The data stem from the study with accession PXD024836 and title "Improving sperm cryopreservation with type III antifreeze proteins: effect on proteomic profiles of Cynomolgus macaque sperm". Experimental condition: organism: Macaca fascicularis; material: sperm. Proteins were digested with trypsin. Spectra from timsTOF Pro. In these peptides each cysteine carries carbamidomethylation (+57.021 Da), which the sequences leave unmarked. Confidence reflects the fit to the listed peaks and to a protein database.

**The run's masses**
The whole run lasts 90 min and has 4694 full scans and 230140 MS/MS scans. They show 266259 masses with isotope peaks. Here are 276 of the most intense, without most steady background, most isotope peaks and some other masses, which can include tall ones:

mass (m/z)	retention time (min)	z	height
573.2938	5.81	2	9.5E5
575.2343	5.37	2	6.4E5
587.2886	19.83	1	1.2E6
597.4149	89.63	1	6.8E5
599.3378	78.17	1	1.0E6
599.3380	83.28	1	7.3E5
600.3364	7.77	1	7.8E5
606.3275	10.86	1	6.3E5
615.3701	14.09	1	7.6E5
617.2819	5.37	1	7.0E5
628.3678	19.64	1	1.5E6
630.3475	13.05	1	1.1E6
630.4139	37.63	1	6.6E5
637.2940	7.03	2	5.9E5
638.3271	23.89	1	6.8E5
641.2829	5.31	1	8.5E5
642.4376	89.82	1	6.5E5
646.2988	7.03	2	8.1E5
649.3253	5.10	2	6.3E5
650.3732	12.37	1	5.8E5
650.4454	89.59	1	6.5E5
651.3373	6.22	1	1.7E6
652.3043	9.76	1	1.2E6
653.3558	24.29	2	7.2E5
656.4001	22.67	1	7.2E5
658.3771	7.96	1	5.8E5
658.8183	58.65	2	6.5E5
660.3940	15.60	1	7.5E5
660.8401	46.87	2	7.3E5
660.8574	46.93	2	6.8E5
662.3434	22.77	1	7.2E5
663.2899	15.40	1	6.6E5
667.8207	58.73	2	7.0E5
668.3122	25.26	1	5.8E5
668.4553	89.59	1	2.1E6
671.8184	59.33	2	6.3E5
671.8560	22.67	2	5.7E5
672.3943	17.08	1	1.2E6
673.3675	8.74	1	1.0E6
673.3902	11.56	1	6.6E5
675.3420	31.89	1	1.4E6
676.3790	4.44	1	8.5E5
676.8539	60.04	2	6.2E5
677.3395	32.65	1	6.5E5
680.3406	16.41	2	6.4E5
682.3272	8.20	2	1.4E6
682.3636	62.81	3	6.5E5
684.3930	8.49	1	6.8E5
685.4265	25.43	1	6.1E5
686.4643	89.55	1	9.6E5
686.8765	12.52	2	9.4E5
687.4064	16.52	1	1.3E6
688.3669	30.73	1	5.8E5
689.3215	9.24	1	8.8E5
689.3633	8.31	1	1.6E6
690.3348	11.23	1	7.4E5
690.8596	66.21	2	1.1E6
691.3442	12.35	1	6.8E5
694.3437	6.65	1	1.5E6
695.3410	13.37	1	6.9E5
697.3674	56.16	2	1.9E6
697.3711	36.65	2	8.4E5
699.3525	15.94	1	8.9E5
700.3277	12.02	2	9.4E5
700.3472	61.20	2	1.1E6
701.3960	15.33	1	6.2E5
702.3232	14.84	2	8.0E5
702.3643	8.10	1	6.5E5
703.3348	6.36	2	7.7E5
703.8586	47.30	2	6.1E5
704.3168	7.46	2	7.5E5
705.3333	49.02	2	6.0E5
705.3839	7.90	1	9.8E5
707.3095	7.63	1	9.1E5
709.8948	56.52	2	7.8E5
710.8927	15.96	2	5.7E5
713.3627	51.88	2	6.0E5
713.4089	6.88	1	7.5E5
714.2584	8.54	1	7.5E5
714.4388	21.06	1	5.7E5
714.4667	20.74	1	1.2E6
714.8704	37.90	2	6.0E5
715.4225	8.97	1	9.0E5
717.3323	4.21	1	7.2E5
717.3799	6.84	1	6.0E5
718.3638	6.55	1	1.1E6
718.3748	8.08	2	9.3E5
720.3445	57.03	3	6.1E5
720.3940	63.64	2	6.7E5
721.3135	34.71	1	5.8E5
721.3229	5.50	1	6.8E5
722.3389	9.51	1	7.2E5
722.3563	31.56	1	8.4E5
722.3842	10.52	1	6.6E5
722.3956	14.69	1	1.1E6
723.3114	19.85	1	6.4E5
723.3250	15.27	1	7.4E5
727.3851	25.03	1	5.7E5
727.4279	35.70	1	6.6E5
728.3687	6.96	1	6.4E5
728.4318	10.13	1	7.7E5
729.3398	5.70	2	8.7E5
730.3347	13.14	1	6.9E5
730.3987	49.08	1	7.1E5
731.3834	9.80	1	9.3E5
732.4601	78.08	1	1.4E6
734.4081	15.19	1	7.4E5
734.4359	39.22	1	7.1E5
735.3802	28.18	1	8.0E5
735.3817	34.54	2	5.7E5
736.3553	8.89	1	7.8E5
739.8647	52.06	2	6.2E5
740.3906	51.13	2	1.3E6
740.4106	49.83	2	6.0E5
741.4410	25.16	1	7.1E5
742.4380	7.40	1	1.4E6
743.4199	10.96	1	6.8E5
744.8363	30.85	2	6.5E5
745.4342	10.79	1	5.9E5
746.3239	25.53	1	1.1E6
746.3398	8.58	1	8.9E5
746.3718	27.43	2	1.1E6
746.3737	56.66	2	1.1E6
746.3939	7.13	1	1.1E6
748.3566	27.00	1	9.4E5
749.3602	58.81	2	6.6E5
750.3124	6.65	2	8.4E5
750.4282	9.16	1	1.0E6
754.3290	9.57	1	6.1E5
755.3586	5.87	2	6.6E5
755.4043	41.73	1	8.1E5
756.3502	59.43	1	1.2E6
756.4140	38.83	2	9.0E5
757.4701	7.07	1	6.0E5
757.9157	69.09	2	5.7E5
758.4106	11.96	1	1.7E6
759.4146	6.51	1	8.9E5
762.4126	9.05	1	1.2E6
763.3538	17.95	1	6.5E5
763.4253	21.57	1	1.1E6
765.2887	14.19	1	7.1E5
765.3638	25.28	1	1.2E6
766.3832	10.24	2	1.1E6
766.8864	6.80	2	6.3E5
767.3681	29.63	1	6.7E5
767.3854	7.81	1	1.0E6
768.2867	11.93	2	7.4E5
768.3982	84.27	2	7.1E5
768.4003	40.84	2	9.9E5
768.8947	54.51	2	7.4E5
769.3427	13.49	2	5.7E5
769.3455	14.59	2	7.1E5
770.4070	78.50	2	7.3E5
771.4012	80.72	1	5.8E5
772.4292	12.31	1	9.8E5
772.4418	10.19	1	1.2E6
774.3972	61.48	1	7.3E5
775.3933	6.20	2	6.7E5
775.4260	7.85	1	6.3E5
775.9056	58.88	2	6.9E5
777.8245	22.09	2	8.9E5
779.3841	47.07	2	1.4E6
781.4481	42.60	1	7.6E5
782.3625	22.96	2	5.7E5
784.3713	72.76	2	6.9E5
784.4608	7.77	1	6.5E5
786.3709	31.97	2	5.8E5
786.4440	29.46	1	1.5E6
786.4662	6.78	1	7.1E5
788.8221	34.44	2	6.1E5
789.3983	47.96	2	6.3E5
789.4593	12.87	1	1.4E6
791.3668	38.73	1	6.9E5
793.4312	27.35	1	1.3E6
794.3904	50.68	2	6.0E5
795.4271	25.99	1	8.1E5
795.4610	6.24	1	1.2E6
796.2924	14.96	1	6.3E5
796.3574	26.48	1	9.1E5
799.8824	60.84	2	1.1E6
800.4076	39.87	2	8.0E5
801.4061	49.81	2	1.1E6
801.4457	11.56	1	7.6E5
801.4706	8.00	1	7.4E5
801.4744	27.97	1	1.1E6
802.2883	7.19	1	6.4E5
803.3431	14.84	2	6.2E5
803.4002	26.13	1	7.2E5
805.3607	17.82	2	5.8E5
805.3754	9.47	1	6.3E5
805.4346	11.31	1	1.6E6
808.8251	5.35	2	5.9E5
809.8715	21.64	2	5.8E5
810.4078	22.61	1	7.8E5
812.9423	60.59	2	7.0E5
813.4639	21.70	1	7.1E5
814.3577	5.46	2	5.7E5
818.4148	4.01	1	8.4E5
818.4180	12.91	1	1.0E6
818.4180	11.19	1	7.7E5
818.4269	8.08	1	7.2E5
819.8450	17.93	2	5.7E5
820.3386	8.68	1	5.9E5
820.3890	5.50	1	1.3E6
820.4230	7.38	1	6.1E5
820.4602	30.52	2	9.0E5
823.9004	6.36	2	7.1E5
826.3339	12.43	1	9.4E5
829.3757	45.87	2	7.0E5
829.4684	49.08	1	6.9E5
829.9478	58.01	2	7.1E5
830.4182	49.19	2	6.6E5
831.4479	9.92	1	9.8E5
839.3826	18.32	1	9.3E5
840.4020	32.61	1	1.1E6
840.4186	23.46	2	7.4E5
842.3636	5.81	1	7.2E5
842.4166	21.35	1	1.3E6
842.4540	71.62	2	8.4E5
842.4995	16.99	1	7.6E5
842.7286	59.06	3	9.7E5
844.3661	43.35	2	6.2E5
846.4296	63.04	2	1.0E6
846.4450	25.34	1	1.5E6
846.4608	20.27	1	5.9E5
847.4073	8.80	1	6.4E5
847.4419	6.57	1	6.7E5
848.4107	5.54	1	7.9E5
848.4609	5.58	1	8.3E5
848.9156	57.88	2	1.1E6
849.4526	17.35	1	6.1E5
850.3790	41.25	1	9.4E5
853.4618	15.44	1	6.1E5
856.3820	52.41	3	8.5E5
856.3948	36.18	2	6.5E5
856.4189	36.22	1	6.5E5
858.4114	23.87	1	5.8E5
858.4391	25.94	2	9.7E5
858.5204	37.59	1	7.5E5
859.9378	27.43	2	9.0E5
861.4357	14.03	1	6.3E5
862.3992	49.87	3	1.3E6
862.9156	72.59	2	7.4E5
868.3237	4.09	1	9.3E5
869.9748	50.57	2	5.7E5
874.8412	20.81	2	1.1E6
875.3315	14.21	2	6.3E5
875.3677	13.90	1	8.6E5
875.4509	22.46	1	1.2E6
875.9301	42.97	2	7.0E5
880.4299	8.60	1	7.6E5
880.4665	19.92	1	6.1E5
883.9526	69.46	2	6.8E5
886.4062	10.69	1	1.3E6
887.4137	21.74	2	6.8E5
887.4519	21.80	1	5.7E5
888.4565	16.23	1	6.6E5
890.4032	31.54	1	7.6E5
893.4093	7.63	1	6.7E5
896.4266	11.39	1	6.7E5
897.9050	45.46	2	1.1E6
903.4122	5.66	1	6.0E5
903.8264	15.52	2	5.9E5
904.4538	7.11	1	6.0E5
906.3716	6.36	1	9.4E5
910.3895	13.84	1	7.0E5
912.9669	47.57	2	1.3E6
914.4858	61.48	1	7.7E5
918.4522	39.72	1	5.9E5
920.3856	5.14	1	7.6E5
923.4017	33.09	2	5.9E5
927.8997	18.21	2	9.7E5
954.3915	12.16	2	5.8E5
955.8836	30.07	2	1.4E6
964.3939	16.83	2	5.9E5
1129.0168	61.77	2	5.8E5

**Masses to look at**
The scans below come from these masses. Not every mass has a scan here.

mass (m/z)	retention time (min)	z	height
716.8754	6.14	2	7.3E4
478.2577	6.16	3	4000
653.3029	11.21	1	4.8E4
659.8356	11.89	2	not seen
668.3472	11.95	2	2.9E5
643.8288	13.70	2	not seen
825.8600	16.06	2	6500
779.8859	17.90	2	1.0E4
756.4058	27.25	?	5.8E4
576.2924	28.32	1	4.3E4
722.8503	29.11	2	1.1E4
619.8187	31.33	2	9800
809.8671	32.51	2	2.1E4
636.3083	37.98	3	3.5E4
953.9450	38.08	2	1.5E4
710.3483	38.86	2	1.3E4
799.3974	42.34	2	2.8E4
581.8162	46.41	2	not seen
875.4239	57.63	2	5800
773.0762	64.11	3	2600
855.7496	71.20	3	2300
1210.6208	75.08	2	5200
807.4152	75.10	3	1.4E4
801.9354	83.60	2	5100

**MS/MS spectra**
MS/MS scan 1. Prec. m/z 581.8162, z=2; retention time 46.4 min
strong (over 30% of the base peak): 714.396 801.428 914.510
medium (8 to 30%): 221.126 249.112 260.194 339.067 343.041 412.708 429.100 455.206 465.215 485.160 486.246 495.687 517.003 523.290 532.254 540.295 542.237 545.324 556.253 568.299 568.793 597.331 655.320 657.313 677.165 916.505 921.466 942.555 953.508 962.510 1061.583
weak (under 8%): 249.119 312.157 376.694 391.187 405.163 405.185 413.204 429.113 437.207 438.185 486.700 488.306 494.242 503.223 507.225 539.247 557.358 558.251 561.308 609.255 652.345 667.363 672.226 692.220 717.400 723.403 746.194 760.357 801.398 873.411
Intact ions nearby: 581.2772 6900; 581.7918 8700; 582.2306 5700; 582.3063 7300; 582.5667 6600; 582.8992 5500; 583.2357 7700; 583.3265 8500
Fragment annotation: y2 (260.194), y4 (488.306), y6 (714.396), y7 (801.428), y8 (914.510), y9 (1061.583), b2 (249.119), b6-H2O (657.313), a2 (221.126), int(PEEV) (455.206)
Best match: TFLSPEEVLK
Probability: 0.99

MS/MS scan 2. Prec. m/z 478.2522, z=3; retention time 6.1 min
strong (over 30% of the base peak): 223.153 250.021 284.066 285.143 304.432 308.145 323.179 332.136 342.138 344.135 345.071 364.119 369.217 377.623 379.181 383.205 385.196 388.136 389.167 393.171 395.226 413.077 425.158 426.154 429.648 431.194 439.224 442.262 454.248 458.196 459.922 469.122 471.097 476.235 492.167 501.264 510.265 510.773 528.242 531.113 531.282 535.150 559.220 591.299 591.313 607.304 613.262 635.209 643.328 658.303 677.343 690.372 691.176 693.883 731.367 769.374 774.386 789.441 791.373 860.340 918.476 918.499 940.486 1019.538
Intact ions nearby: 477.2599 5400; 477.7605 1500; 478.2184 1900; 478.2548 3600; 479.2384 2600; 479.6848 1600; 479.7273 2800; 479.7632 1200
Fragment annotation: y4 (454.248), y5 (591.313), y6 (690.372), y7 (789.441), y7^2+ (395.226), y8 (918.499), y9 (1019.538), y9^2+ (510.265), y9-H2O^2+ (501.264)
Best match: ALQTTEVVHAHAR
Probability: 0.99

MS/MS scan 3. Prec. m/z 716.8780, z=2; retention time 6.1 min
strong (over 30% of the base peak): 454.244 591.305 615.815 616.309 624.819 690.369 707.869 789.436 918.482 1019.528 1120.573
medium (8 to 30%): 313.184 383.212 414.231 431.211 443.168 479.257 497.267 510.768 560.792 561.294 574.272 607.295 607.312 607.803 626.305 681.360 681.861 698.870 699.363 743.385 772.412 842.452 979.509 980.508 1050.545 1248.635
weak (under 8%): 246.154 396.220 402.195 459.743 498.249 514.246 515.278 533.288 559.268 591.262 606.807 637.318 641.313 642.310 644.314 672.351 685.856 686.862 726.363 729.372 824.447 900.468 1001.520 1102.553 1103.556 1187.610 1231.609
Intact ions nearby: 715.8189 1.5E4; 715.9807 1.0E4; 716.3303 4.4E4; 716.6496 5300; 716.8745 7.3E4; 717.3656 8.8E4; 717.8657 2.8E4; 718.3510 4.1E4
Same neutral mass as scan 2, in a different charge state and at about the same time. Shared peaks include that scan's y4, y5, y6, y7, y8 and y9.
Fragment annotation: y2 (246.154), y3 (383.212), y4 (454.244), y5 (591.305), y6 (690.369), y7 (789.436), y8 (918.482), y8^2+ (459.743), y9 (1019.528), y10 (1120.573), y10^2+ (560.792), y11 (1248.635), y11^2+ (624.819), y12^2+ (681.360), b3 (313.184), b4 (414.231), b5 (515.278), b6 (644.314), b7 (743.385), b8 (842.452), b9 (979.509), b10 (1050.545), b11 (1187.610), y5-NH3 (574.272), y7-NH3 (772.412), y8-H2O (900.468), y9-H2O (1001.520), y10-H2O (1102.553), y10-NH3 (1103.556), y11-NH3 (1231.609), y11-H2O^2+ (615.815), y11-NH3^2+ (616.309), y12-H2O^2+ (672.351), b4-H2O (396.220), b5-H2O (497.267), b5-NH3 (498.249), b6-H2O (626.305), b7-NH3 (726.363), b8-H2O (824.447), precursor-H2O^2+ (707.869), int(TTEV) (431.211), y10^2+ isotope (561.294), y12^2+ isotope (681.861), b9 isotope (980.508)
Best match: ALQTTEVVHAHAR
Probability: 0.99

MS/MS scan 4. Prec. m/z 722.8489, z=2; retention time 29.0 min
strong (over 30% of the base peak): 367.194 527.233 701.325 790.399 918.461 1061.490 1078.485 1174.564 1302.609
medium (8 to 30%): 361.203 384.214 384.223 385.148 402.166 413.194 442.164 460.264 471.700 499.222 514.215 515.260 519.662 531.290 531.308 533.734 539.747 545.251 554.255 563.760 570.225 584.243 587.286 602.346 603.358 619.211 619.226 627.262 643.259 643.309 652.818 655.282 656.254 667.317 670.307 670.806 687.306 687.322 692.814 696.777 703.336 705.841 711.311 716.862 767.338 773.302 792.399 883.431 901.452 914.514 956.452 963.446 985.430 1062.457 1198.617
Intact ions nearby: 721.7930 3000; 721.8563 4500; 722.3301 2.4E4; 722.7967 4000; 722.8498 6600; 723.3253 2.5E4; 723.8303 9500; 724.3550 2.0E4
Fragment annotation: y3 (361.203), y4 (460.264), y5 (531.308), y6 (602.346), y8 (790.399), y10 (918.461), y11 (1078.485), y11^2+ (539.747), y13 (1302.609), y14^2+ (687.322), b4 (367.194), b5 (527.233), b6 (584.243), b7 (655.282), b11 (985.430), y10-NH3 (901.452), y12-NH3 (1174.564), y12-H2O^2+ (587.286), int(Q[-17.0265]LC) (385.148)
Best match: AAQ[-17.0265]LCGAGMAAVVDK
Probability: 0.35

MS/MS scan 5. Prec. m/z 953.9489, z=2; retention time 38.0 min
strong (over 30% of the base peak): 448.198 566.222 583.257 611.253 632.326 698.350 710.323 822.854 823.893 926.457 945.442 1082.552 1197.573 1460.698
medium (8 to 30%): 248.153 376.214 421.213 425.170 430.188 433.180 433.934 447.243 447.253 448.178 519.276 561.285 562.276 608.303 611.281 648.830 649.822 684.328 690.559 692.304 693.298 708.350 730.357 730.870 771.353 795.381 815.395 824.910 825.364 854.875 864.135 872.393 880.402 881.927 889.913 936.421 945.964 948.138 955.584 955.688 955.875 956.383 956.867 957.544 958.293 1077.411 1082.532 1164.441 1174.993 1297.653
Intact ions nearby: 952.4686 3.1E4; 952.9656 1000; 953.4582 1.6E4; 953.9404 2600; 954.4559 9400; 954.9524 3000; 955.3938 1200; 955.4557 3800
Fragment annotation: y3 (376.214), y4 (447.253), y5 (561.285), y6 (698.350), y8 (926.457), y10 (1082.552), y11 (1197.573), y12^2+ (648.830), y13^2+ (730.357), y15^2+ (880.402), b3 (448.198), b4 (611.253), b5 (710.323), b6 (825.364), b3-H2O (430.188), b5-H2O (692.304), b5-NH3 (693.298), b15-NH3^2+ (872.393), a4 (583.257), precursor-NH3^2+ (945.442)
Best match: FNWYVDGVEVHNAQTK
Probability: 0.99

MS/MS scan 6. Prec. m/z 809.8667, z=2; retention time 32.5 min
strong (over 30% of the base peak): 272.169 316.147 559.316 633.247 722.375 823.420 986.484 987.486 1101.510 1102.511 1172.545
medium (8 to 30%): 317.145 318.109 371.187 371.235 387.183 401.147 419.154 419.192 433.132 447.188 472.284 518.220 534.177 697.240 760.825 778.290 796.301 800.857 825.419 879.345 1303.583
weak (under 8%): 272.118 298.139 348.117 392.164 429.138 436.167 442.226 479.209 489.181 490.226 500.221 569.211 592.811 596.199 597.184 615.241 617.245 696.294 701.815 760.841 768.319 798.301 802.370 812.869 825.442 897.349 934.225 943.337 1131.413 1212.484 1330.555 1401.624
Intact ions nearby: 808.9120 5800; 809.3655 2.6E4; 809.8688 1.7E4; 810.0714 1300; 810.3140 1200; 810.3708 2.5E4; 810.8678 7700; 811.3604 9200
Fragment annotation: y2 (272.169), y3 (371.235), y4 (472.284), y5 (559.316), y6 (722.375), y7 (823.420), y8 (986.484), y9 (1101.510), y10 (1172.545), y11 (1303.583), b3 (316.147), b4 (447.188), b5 (518.220), b6 (633.247), b7 (796.301), b8 (897.349), b3-H2O (298.139), b6-H2O (615.241), b7-H2O (778.290), b8-H2O (879.345), a4 (419.192), a5 (490.226), a7 (768.319), precursor-H2O^2+ (800.857), int(DMA) (318.109), int(TDM) (348.117), int(TDMA) (419.154), int(DMAD) (433.132), y8 isotope (987.486), y9 isotope (1102.511)
Best match: VTDMADYTYSTVPR
Probability: 0.99

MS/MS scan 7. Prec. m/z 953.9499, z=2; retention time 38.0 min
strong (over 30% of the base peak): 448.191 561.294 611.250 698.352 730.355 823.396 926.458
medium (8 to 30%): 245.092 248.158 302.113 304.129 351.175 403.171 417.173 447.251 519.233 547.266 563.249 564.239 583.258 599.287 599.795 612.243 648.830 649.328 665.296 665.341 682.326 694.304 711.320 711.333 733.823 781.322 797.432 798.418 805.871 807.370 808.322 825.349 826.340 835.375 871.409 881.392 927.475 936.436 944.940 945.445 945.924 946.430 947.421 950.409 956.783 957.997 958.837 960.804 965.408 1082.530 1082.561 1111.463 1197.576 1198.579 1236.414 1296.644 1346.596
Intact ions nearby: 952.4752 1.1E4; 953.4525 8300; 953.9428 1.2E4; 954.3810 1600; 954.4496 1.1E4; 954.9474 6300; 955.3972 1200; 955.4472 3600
The same precursor as scan 5 and at about the same time. Shared peaks include that scan's y4, y5, y6, y8, y10, y11, y12^2+ and y13^2+.
Fragment annotation: y2 (248.158), y4 (447.251), y5 (561.294), y6 (698.352), y7 (797.432), y8 (926.458), y10 (1082.561), y11 (1197.576), y11^2+ (599.287), y12 (1296.644), y12^2+ (648.830), y13^2+ (730.355), y14^2+ (823.396), b3 (448.191), b4 (611.250), b6 (825.349), b11 (1346.596), y15-H2O^2+ (871.409), b2-NH3 (245.092), b6-NH3 (808.322), b11-NH3^2+ (665.296), a4 (583.258), precursor-H2O^2+ (944.940), precursor-NH3^2+ (945.445), int(VHN) (351.175), int(WYVD) (564.239), y12^2+ isotope (649.328)
Best match: FNWYVDGVEVHNAQTK
Probability: 0.99

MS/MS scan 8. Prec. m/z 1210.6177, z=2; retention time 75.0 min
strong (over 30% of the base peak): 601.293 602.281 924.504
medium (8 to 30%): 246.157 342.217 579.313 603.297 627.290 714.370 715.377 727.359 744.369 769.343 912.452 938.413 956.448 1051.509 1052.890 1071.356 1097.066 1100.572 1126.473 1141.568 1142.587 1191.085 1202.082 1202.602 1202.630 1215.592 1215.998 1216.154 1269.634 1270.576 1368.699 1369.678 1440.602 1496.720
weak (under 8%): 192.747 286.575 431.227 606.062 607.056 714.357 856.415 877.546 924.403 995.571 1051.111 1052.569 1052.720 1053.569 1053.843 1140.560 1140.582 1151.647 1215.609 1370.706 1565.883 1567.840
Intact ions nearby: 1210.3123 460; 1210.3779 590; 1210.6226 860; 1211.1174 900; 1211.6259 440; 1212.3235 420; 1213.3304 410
Fragment annotation: y2 (246.157), y5 (601.293), y6 (714.370), y8 (924.504), y9 (1052.569), y10 (1151.647), y14 (1565.883), b9 (956.448), b11 (1140.582), b12 (1269.634), b13 (1368.699), b14 (1496.720), b6-H2O (579.313)
Best match: VEPATVEETLAEVQPLLPEEAR
Probability: 0.90

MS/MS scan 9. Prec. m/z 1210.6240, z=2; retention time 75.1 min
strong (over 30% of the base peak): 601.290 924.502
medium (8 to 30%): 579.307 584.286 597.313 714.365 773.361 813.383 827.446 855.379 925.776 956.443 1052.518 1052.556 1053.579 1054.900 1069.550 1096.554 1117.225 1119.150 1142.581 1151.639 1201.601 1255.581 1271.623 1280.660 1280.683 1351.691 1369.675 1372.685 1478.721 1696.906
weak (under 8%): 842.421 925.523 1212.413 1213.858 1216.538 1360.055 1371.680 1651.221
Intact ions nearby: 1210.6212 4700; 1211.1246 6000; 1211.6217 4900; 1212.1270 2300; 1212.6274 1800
The same precursor as scan 8 and at about the same time. Shared peaks include that scan's b9, y5, y6, y8, y9 and y10.
Fragment annotation: y5 (601.290), y6 (714.365), y7 (827.446), y8 (924.502), y9 (1052.556), y10 (1151.639), y11 (1280.683), y12 (1351.691), y20^2+ (1096.554), b6 (597.313), b9 (956.443), b10 (1069.550), b6-H2O (579.307), b14-H2O (1478.721), precursor-H2O^2+ (1201.601)
Best match: VEPATVEETLAEVQPLLPEEAR
Probability: 0.90

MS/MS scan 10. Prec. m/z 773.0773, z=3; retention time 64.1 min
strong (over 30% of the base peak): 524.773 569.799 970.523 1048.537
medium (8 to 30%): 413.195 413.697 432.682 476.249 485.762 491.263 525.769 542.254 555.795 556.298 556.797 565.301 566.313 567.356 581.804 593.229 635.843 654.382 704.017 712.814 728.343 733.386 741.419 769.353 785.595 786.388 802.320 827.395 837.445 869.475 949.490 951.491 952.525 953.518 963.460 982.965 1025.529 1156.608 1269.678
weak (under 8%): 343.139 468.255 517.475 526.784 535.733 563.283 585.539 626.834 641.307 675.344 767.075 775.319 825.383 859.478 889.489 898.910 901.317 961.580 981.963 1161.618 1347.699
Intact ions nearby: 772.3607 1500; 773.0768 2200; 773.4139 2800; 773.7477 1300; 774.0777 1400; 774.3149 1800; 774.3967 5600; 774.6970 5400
Fragment annotation: y4 (542.254), y7 (837.445), y8 (951.491), y8^2+ (476.249), y9 (1048.537), y9^2+ (524.773), y10 (1161.618), y11 (1347.699), b5 (567.356), b6 (654.382), b7 (741.419), b8 (869.475), b9 (970.523), b9^2+ (485.762), b10 (1156.608), b11 (1269.678), b9-H2O (952.525), b10-H2O^2+ (569.799), b11-NH3^2+ (626.834), precursor-H2O^3+ (767.075)
Best match: RTPVLSSQTWLPNPVVYMTK
Probability: 0.99

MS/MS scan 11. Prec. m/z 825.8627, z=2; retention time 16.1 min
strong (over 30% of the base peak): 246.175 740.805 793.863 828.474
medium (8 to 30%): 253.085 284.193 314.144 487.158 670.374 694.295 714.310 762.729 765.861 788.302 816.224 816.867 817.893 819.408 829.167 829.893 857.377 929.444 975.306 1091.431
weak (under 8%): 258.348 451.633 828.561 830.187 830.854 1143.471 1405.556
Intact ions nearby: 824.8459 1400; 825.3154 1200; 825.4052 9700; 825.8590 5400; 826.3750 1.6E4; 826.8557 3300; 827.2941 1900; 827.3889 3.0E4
Fragment annotation: y2 (246.175), y6 (694.295), y12^2+ (740.805), b3 (284.193), b12 (1405.556), y9-H2O (1091.431), b10-H2O (1143.471), precursor-CH4SO^2+ (793.863), precursor-H2O^2+ (816.867)
Best match: AVLEEDHYGM[+15.9949]EDVK
Probability: 0.90

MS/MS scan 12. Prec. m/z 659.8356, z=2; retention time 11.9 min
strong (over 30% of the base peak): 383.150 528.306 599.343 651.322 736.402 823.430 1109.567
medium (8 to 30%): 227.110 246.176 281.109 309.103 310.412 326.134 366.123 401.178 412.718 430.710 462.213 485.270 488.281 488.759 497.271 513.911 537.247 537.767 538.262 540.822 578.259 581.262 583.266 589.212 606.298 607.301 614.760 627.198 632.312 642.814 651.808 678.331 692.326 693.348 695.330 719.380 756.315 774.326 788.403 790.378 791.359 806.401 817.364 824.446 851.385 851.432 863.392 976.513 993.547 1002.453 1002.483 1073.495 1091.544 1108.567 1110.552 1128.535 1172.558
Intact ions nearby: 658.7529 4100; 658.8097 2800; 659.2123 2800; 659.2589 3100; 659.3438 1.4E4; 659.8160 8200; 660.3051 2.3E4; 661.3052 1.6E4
Fragment annotation: y2 (246.176), y5 (528.306), y6 (599.343), y7 (736.402), y8 (823.430), y10 (993.547), y10^2+ (497.271), y11 (1108.567), b3 (326.134), b4 (383.150), b6 (583.266), b8 (791.359), b10 (1002.453), b11 (1073.495), b11^2+ (537.247), b12 (1172.558), y7-NH3 (719.380), y8-NH3 (806.401), y10-NH3 (976.513), y10-NH3^2+ (488.759), y11-NH3 (1091.544), b3-NH3 (309.103), b4-NH3 (366.123), b8-NH3 (774.326), b12-NH3^2+ (578.259), precursor-NH3^2+ (651.322)
Best match: N[-17.0265]LDGISHAPNAVK
Probability: 0.75

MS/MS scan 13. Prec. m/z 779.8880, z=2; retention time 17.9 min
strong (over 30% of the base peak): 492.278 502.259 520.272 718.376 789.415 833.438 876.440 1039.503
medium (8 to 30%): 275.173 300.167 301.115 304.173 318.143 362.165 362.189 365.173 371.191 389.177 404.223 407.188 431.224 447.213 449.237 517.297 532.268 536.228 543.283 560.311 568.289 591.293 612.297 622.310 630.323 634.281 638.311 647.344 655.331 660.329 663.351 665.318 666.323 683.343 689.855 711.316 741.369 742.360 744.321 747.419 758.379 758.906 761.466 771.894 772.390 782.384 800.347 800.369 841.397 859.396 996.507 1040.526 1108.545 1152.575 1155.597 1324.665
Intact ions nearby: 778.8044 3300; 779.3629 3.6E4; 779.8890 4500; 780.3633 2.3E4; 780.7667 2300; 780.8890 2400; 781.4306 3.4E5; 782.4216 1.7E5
Fragment annotation: y4 (560.311), y5 (647.344), y6 (718.376), y7 (789.415), y8 (876.440), y9 (1039.503), y12 (1324.665), b4 (407.188), b5 (520.272), b6 (683.343), b8 (841.397), y4-NH3 (543.283), y5-NH3 (630.323), y7-NH3 (772.390), y10-NH3^2+ (568.289), y13-NH3^2+ (689.855), b3-H2O (318.143), b4-H2O (389.177), b5-H2O (502.259), b6-H2O (665.318), b11-H2O (1152.575), a5 (492.278), int(TALY) (449.237)
Best match: YATALYSAASK[+43.0058]QNK
Probability: 0.85

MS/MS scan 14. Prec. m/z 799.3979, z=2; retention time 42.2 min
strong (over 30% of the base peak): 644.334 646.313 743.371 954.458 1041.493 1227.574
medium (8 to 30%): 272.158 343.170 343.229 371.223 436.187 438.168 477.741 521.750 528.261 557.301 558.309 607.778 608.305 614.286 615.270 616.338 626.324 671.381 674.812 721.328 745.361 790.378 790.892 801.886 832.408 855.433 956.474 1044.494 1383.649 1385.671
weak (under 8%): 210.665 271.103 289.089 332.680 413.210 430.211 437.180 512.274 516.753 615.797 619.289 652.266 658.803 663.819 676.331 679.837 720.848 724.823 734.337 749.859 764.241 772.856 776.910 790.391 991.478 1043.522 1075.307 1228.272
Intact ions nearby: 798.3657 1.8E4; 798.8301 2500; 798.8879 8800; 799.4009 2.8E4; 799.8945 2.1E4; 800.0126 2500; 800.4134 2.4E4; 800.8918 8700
Fragment annotation: y3 (436.187), y5 (646.313), y6 (743.371), y8 (954.458), y8^2+ (477.741), y9 (1041.493), y10 (1227.574), y10^2+ (614.286), y11^2+ (663.819), y12 (1383.649), b3 (272.158), b4 (371.223), b5 (557.301), b6 (644.334), b8 (855.433), b6-H2O (626.324), a4 (343.229), a6 (616.338), precursor-H2O^2+ (790.391), precursor-NH3^2+ (790.892), int(GVW) (343.170)
Best match: TIGVWSPNPPICEK
Probability: 0.99

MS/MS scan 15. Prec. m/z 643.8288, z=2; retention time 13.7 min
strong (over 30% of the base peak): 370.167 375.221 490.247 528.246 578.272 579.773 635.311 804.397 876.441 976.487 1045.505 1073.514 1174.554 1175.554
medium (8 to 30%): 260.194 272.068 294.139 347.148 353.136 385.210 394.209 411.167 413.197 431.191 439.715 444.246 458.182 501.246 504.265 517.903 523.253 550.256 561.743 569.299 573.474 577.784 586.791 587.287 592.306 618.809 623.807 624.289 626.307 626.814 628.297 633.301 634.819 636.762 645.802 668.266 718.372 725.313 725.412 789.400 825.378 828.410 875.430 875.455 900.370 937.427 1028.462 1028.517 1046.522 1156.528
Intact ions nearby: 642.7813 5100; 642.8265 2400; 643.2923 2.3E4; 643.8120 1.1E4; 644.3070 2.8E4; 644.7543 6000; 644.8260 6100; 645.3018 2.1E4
Fragment annotation: y2 (260.194), y3 (375.221), y4 (490.247), y7 (804.397), y8 (875.430), y9 (976.487), y10 (1045.505), y10^2+ (523.253), y11^2+ (587.287), y11-NH3 (1156.528), y11-H2O^2+ (578.272), b3-NH3 (294.139), b4-H2O (394.209), precursor-H2O^2+ (634.819), precursor-NH3^2+ (635.311), int(QS[-18.0106]TA) (370.167), int(QVDD) (458.182)
Best match: LQS[-18.0106]TASQVDDLK
Probability: 0.85

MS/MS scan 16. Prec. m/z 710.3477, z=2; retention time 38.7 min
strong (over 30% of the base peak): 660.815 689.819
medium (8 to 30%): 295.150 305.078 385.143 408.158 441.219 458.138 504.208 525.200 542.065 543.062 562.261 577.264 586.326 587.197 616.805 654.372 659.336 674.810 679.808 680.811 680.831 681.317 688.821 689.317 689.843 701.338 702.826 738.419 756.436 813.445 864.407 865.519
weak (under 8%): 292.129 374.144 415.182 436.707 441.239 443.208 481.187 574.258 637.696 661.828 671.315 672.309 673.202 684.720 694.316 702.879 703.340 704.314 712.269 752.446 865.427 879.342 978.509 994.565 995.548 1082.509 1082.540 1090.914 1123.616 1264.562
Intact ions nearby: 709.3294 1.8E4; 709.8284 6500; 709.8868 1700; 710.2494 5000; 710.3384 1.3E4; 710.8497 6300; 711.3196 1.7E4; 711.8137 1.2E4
Fragment annotation: y6 (586.326), y8 (756.436), y9 (813.445), y13^2+ (660.815), y4-NH3 (441.239), y8-H2O (738.419), precursor-H2O^2+ (701.338)
Best match: VPSCYGGIGAPVSR
Probability: 0.75

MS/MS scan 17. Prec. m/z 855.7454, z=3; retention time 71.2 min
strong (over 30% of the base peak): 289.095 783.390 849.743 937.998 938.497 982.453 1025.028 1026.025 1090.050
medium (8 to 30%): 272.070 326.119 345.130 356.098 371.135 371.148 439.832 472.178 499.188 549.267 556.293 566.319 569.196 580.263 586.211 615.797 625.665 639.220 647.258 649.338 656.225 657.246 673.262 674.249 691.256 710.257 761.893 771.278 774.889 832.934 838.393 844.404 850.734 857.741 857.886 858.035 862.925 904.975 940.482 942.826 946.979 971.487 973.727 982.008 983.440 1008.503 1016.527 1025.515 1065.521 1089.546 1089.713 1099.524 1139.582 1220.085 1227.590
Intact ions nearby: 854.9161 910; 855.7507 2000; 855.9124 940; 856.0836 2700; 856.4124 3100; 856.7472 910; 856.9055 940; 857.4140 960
Fragment annotation: y4 (556.293), y8 (1099.524), y9 (1227.590), y12^2+ (783.390), y13^2+ (832.934), y15^2+ (937.998), y17^2+ (1025.028), y18^2+ (1089.546), b2 (289.095), b6 (691.256), y12-NH3^2+ (774.889), y17-NH3^2+ (1016.527), b2-NH3 (272.070), b3-NH3 (371.135), b4-H2O (499.188), b6-H2O (673.262), b6-NH3 (674.249), b9-H2O (982.453), b9-NH3 (983.440), precursor-H2O^3+ (849.743), y15^2+ isotope (938.497), y18^2+ isotope (1090.050)
Best match: QCVESSPLVPIQQEWLDHMLR
Probability: 0.45
Lower-ranked matches: QCVESSPIVPIQQEWLDHMLR - 0.45

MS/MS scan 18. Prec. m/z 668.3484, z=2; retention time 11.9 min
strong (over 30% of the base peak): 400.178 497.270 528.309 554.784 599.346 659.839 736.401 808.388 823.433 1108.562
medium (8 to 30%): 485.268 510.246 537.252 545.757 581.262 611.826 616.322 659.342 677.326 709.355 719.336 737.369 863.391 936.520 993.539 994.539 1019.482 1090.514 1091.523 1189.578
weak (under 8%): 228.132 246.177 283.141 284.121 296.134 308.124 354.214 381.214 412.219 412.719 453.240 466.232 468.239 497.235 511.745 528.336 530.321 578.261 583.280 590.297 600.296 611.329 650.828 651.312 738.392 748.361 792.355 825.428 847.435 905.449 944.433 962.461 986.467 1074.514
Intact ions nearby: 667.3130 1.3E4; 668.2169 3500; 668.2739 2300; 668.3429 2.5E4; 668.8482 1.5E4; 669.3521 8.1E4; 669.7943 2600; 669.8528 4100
Fragment annotation: y2 (246.177), y5 (528.309), y6 (599.346), y7 (736.401), y8 (823.433), y8^2+ (412.219), y9 (936.520), y10 (993.539), y10^2+ (497.270), y11 (1108.562), y11^2+ (554.784), y12^2+ (611.329), b2 (228.132), b4 (400.178), b6 (600.296), b8 (808.388), b9 (905.449), b10 (1019.482), b10^2+ (510.246), b11 (1090.514), b11^2+ (545.757), b12 (1189.578), y11-NH3 (1091.523), b7-H2O (719.336), b11-NH3^2+ (537.252), precursor-H2O^2+ (659.342), precursor-NH3^2+ (659.839), int(SHA) (296.134)
Best match: NLDGISHAPNAVK
Probability: 0.99

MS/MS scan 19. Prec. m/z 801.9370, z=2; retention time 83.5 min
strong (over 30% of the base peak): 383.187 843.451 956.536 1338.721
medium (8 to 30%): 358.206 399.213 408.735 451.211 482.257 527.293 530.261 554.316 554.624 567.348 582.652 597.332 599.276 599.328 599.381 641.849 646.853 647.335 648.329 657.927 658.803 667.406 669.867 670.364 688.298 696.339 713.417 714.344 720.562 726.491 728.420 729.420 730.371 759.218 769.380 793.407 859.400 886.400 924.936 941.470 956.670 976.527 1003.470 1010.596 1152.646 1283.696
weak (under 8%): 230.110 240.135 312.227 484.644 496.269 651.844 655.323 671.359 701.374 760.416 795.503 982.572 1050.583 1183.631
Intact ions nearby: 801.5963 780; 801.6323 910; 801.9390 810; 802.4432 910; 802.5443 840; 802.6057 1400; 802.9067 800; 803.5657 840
Fragment annotation: y4 (451.211), y6 (647.335), y7 (760.416), b6 (730.371), b7 (843.451), b8 (956.536), b9^2+ (527.293), b10 (1152.646), b12 (1338.721), b12^2+ (669.867), precursor-NH3^2+ (793.407), int(PVEG) (383.187), int(PVEGV) (482.257)
Best match: DLEKPFLLPVEGVF
Probability: 0.80

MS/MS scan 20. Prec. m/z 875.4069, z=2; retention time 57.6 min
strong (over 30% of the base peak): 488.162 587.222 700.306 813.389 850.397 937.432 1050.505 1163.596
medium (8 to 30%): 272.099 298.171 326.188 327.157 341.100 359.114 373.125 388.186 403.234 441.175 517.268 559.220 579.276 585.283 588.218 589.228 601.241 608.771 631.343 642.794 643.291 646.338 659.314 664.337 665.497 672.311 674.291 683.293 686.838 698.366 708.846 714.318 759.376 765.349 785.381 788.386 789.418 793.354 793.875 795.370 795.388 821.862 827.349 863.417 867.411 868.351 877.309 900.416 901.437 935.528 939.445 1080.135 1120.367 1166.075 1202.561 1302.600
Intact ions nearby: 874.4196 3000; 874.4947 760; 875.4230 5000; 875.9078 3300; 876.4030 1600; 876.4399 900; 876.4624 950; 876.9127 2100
Fragment annotation: y3 (403.234), y4 (517.268), y5 (664.337), y7 (850.397), y8 (937.432), y9 (1050.505), y10 (1163.596), b4 (359.114), b5 (488.162), b6 (587.222), b7 (700.306), b8 (813.389), b9 (900.416), y5-H2O (646.338), b4-H2O (341.100), b8-H2O (795.388), b10-H2O (939.445), a7 (672.311)
Best match: DGGEEVLISGEFNDLR
Probability: 0.99

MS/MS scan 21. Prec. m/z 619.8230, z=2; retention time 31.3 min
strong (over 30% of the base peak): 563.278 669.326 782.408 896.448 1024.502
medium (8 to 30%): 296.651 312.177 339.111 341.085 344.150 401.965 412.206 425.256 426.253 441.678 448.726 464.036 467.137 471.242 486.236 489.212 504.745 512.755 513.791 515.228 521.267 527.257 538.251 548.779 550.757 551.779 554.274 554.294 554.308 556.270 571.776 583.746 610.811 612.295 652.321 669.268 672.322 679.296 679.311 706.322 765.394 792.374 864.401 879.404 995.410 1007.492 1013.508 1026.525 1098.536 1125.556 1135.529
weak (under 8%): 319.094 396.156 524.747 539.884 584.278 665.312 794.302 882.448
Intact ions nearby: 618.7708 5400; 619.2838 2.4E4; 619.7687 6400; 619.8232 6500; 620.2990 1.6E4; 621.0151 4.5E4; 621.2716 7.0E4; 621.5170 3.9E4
Fragment annotation: y2 (312.177), y3 (425.256), y4 (554.308), y5 (669.326), y6 (782.408), y7 (896.448), y7^2+ (448.726), y8 (1024.502), y8^2+ (512.755), y9 (1125.556), y9^2+ (563.278), y6-NH3 (765.394), y8-NH3 (1007.492), y9-H2O^2+ (554.274), precursor-H2O^2+ (610.811), int(TQN) (344.150), int(IDEL) (471.242)
Best match: ITQNIDELHR
Probability: 0.99

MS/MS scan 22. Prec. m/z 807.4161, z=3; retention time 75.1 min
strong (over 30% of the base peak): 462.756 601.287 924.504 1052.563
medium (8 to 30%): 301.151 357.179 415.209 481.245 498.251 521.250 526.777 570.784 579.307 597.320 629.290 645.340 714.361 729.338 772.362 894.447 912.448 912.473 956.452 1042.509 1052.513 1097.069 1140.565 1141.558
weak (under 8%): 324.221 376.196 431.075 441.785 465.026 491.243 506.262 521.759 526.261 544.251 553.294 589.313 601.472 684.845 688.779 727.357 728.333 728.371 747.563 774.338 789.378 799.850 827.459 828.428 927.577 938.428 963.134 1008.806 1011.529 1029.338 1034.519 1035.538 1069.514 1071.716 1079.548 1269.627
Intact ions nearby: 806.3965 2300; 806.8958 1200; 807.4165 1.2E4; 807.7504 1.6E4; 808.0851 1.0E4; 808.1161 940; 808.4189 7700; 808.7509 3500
The same neutral mass as scan 8, in a different charge state and at about the same time. Shared peaks include that scan's b9, b11, b12, y5, y6, y8 and y9.
Fragment annotation: y5 (601.287), y5^2+ (301.151), y6 (714.361), y7 (827.459), y8 (924.504), y8^2+ (462.756), y9 (1052.563), y9^2+ (526.777), y16^2+ (912.473), b5 (498.251), b6 (597.320), b9 (956.452), b10 (1069.514), b11 (1140.565), b12 (1269.627), y3-H2O (357.179), y9-NH3 (1035.538), b6-H2O (579.307), b9-H2O (938.428)
Best match: VEPATVEETLAEVQPLLPEEAR
Probability: 0.90

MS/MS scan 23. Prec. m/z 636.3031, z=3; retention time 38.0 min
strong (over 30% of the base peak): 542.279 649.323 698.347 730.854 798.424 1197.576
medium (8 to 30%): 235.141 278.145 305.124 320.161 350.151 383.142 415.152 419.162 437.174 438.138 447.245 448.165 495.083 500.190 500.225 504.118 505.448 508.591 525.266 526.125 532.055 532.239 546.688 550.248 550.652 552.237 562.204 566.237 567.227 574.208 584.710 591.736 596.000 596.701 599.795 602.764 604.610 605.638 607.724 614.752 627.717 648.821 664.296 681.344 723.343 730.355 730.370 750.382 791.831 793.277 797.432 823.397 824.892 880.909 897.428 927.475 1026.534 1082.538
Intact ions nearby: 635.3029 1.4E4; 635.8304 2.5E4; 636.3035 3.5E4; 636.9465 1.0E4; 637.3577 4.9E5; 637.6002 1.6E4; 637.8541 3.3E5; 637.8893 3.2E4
Same neutral mass as scan 7, at another charge and at about the same time. Shared peaks include that scan's y4, y6, y7, y10, y11, y12^2+, y13^2+ and y14^2+.
Fragment annotation: y4 (447.245), y6 (698.347), y7 (797.432), y10 (1082.538), y11 (1197.576), y12^2+ (648.821), y13^2+ (730.355), y14^2+ (823.397), b15^2+ (880.909), y6-NH3 (681.344)
Best match: FNWYVDGVEVHNAQTK
Probability: 0.99

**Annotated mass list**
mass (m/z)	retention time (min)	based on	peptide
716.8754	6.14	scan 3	ALQTTEVVHAHAR
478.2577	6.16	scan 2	ALQTTEVVHAHAR
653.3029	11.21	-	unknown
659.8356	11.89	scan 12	N[-17.0265]LDGISHAPNAVK (uncertain)
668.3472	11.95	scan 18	NLDGISHAPNAVK
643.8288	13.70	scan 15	LQS[-18.0106]TASQVDDLK
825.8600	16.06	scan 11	AVLEEDHYGM[+15.9949]EDVK
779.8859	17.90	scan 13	YATALYSAASK[+43.0058]QNK
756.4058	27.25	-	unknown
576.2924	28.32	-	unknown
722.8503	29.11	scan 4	AAQ[-17.0265]LCGAGMAAVVDK (only a guess)
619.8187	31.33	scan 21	ITQNIDELHR
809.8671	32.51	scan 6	VTDMADYTYSTVPR
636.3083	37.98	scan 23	FNWYVDGVEVHNAQTK
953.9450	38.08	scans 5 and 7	FNWYVDGVEVHNAQTK
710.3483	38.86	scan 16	VPSCYGGIGAPVSR (uncertain)
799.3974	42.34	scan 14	TIGVWSPNPPICEK
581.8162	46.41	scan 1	TFLSPEEVLK
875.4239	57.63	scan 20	DGGEEVLISGEFNDLR
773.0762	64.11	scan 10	RTPVLSSQTWLPNPVVYMTK
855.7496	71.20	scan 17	QCVESSPLVPIQQEWLDHMLR (I or L uncertain)
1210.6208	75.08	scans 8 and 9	VEPATVEETLAEVQPLLPEEAR
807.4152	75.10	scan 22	VEPATVEETLAEVQPLLPEEAR
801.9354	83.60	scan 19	DLEKPFLLPVEGVF (uncertain)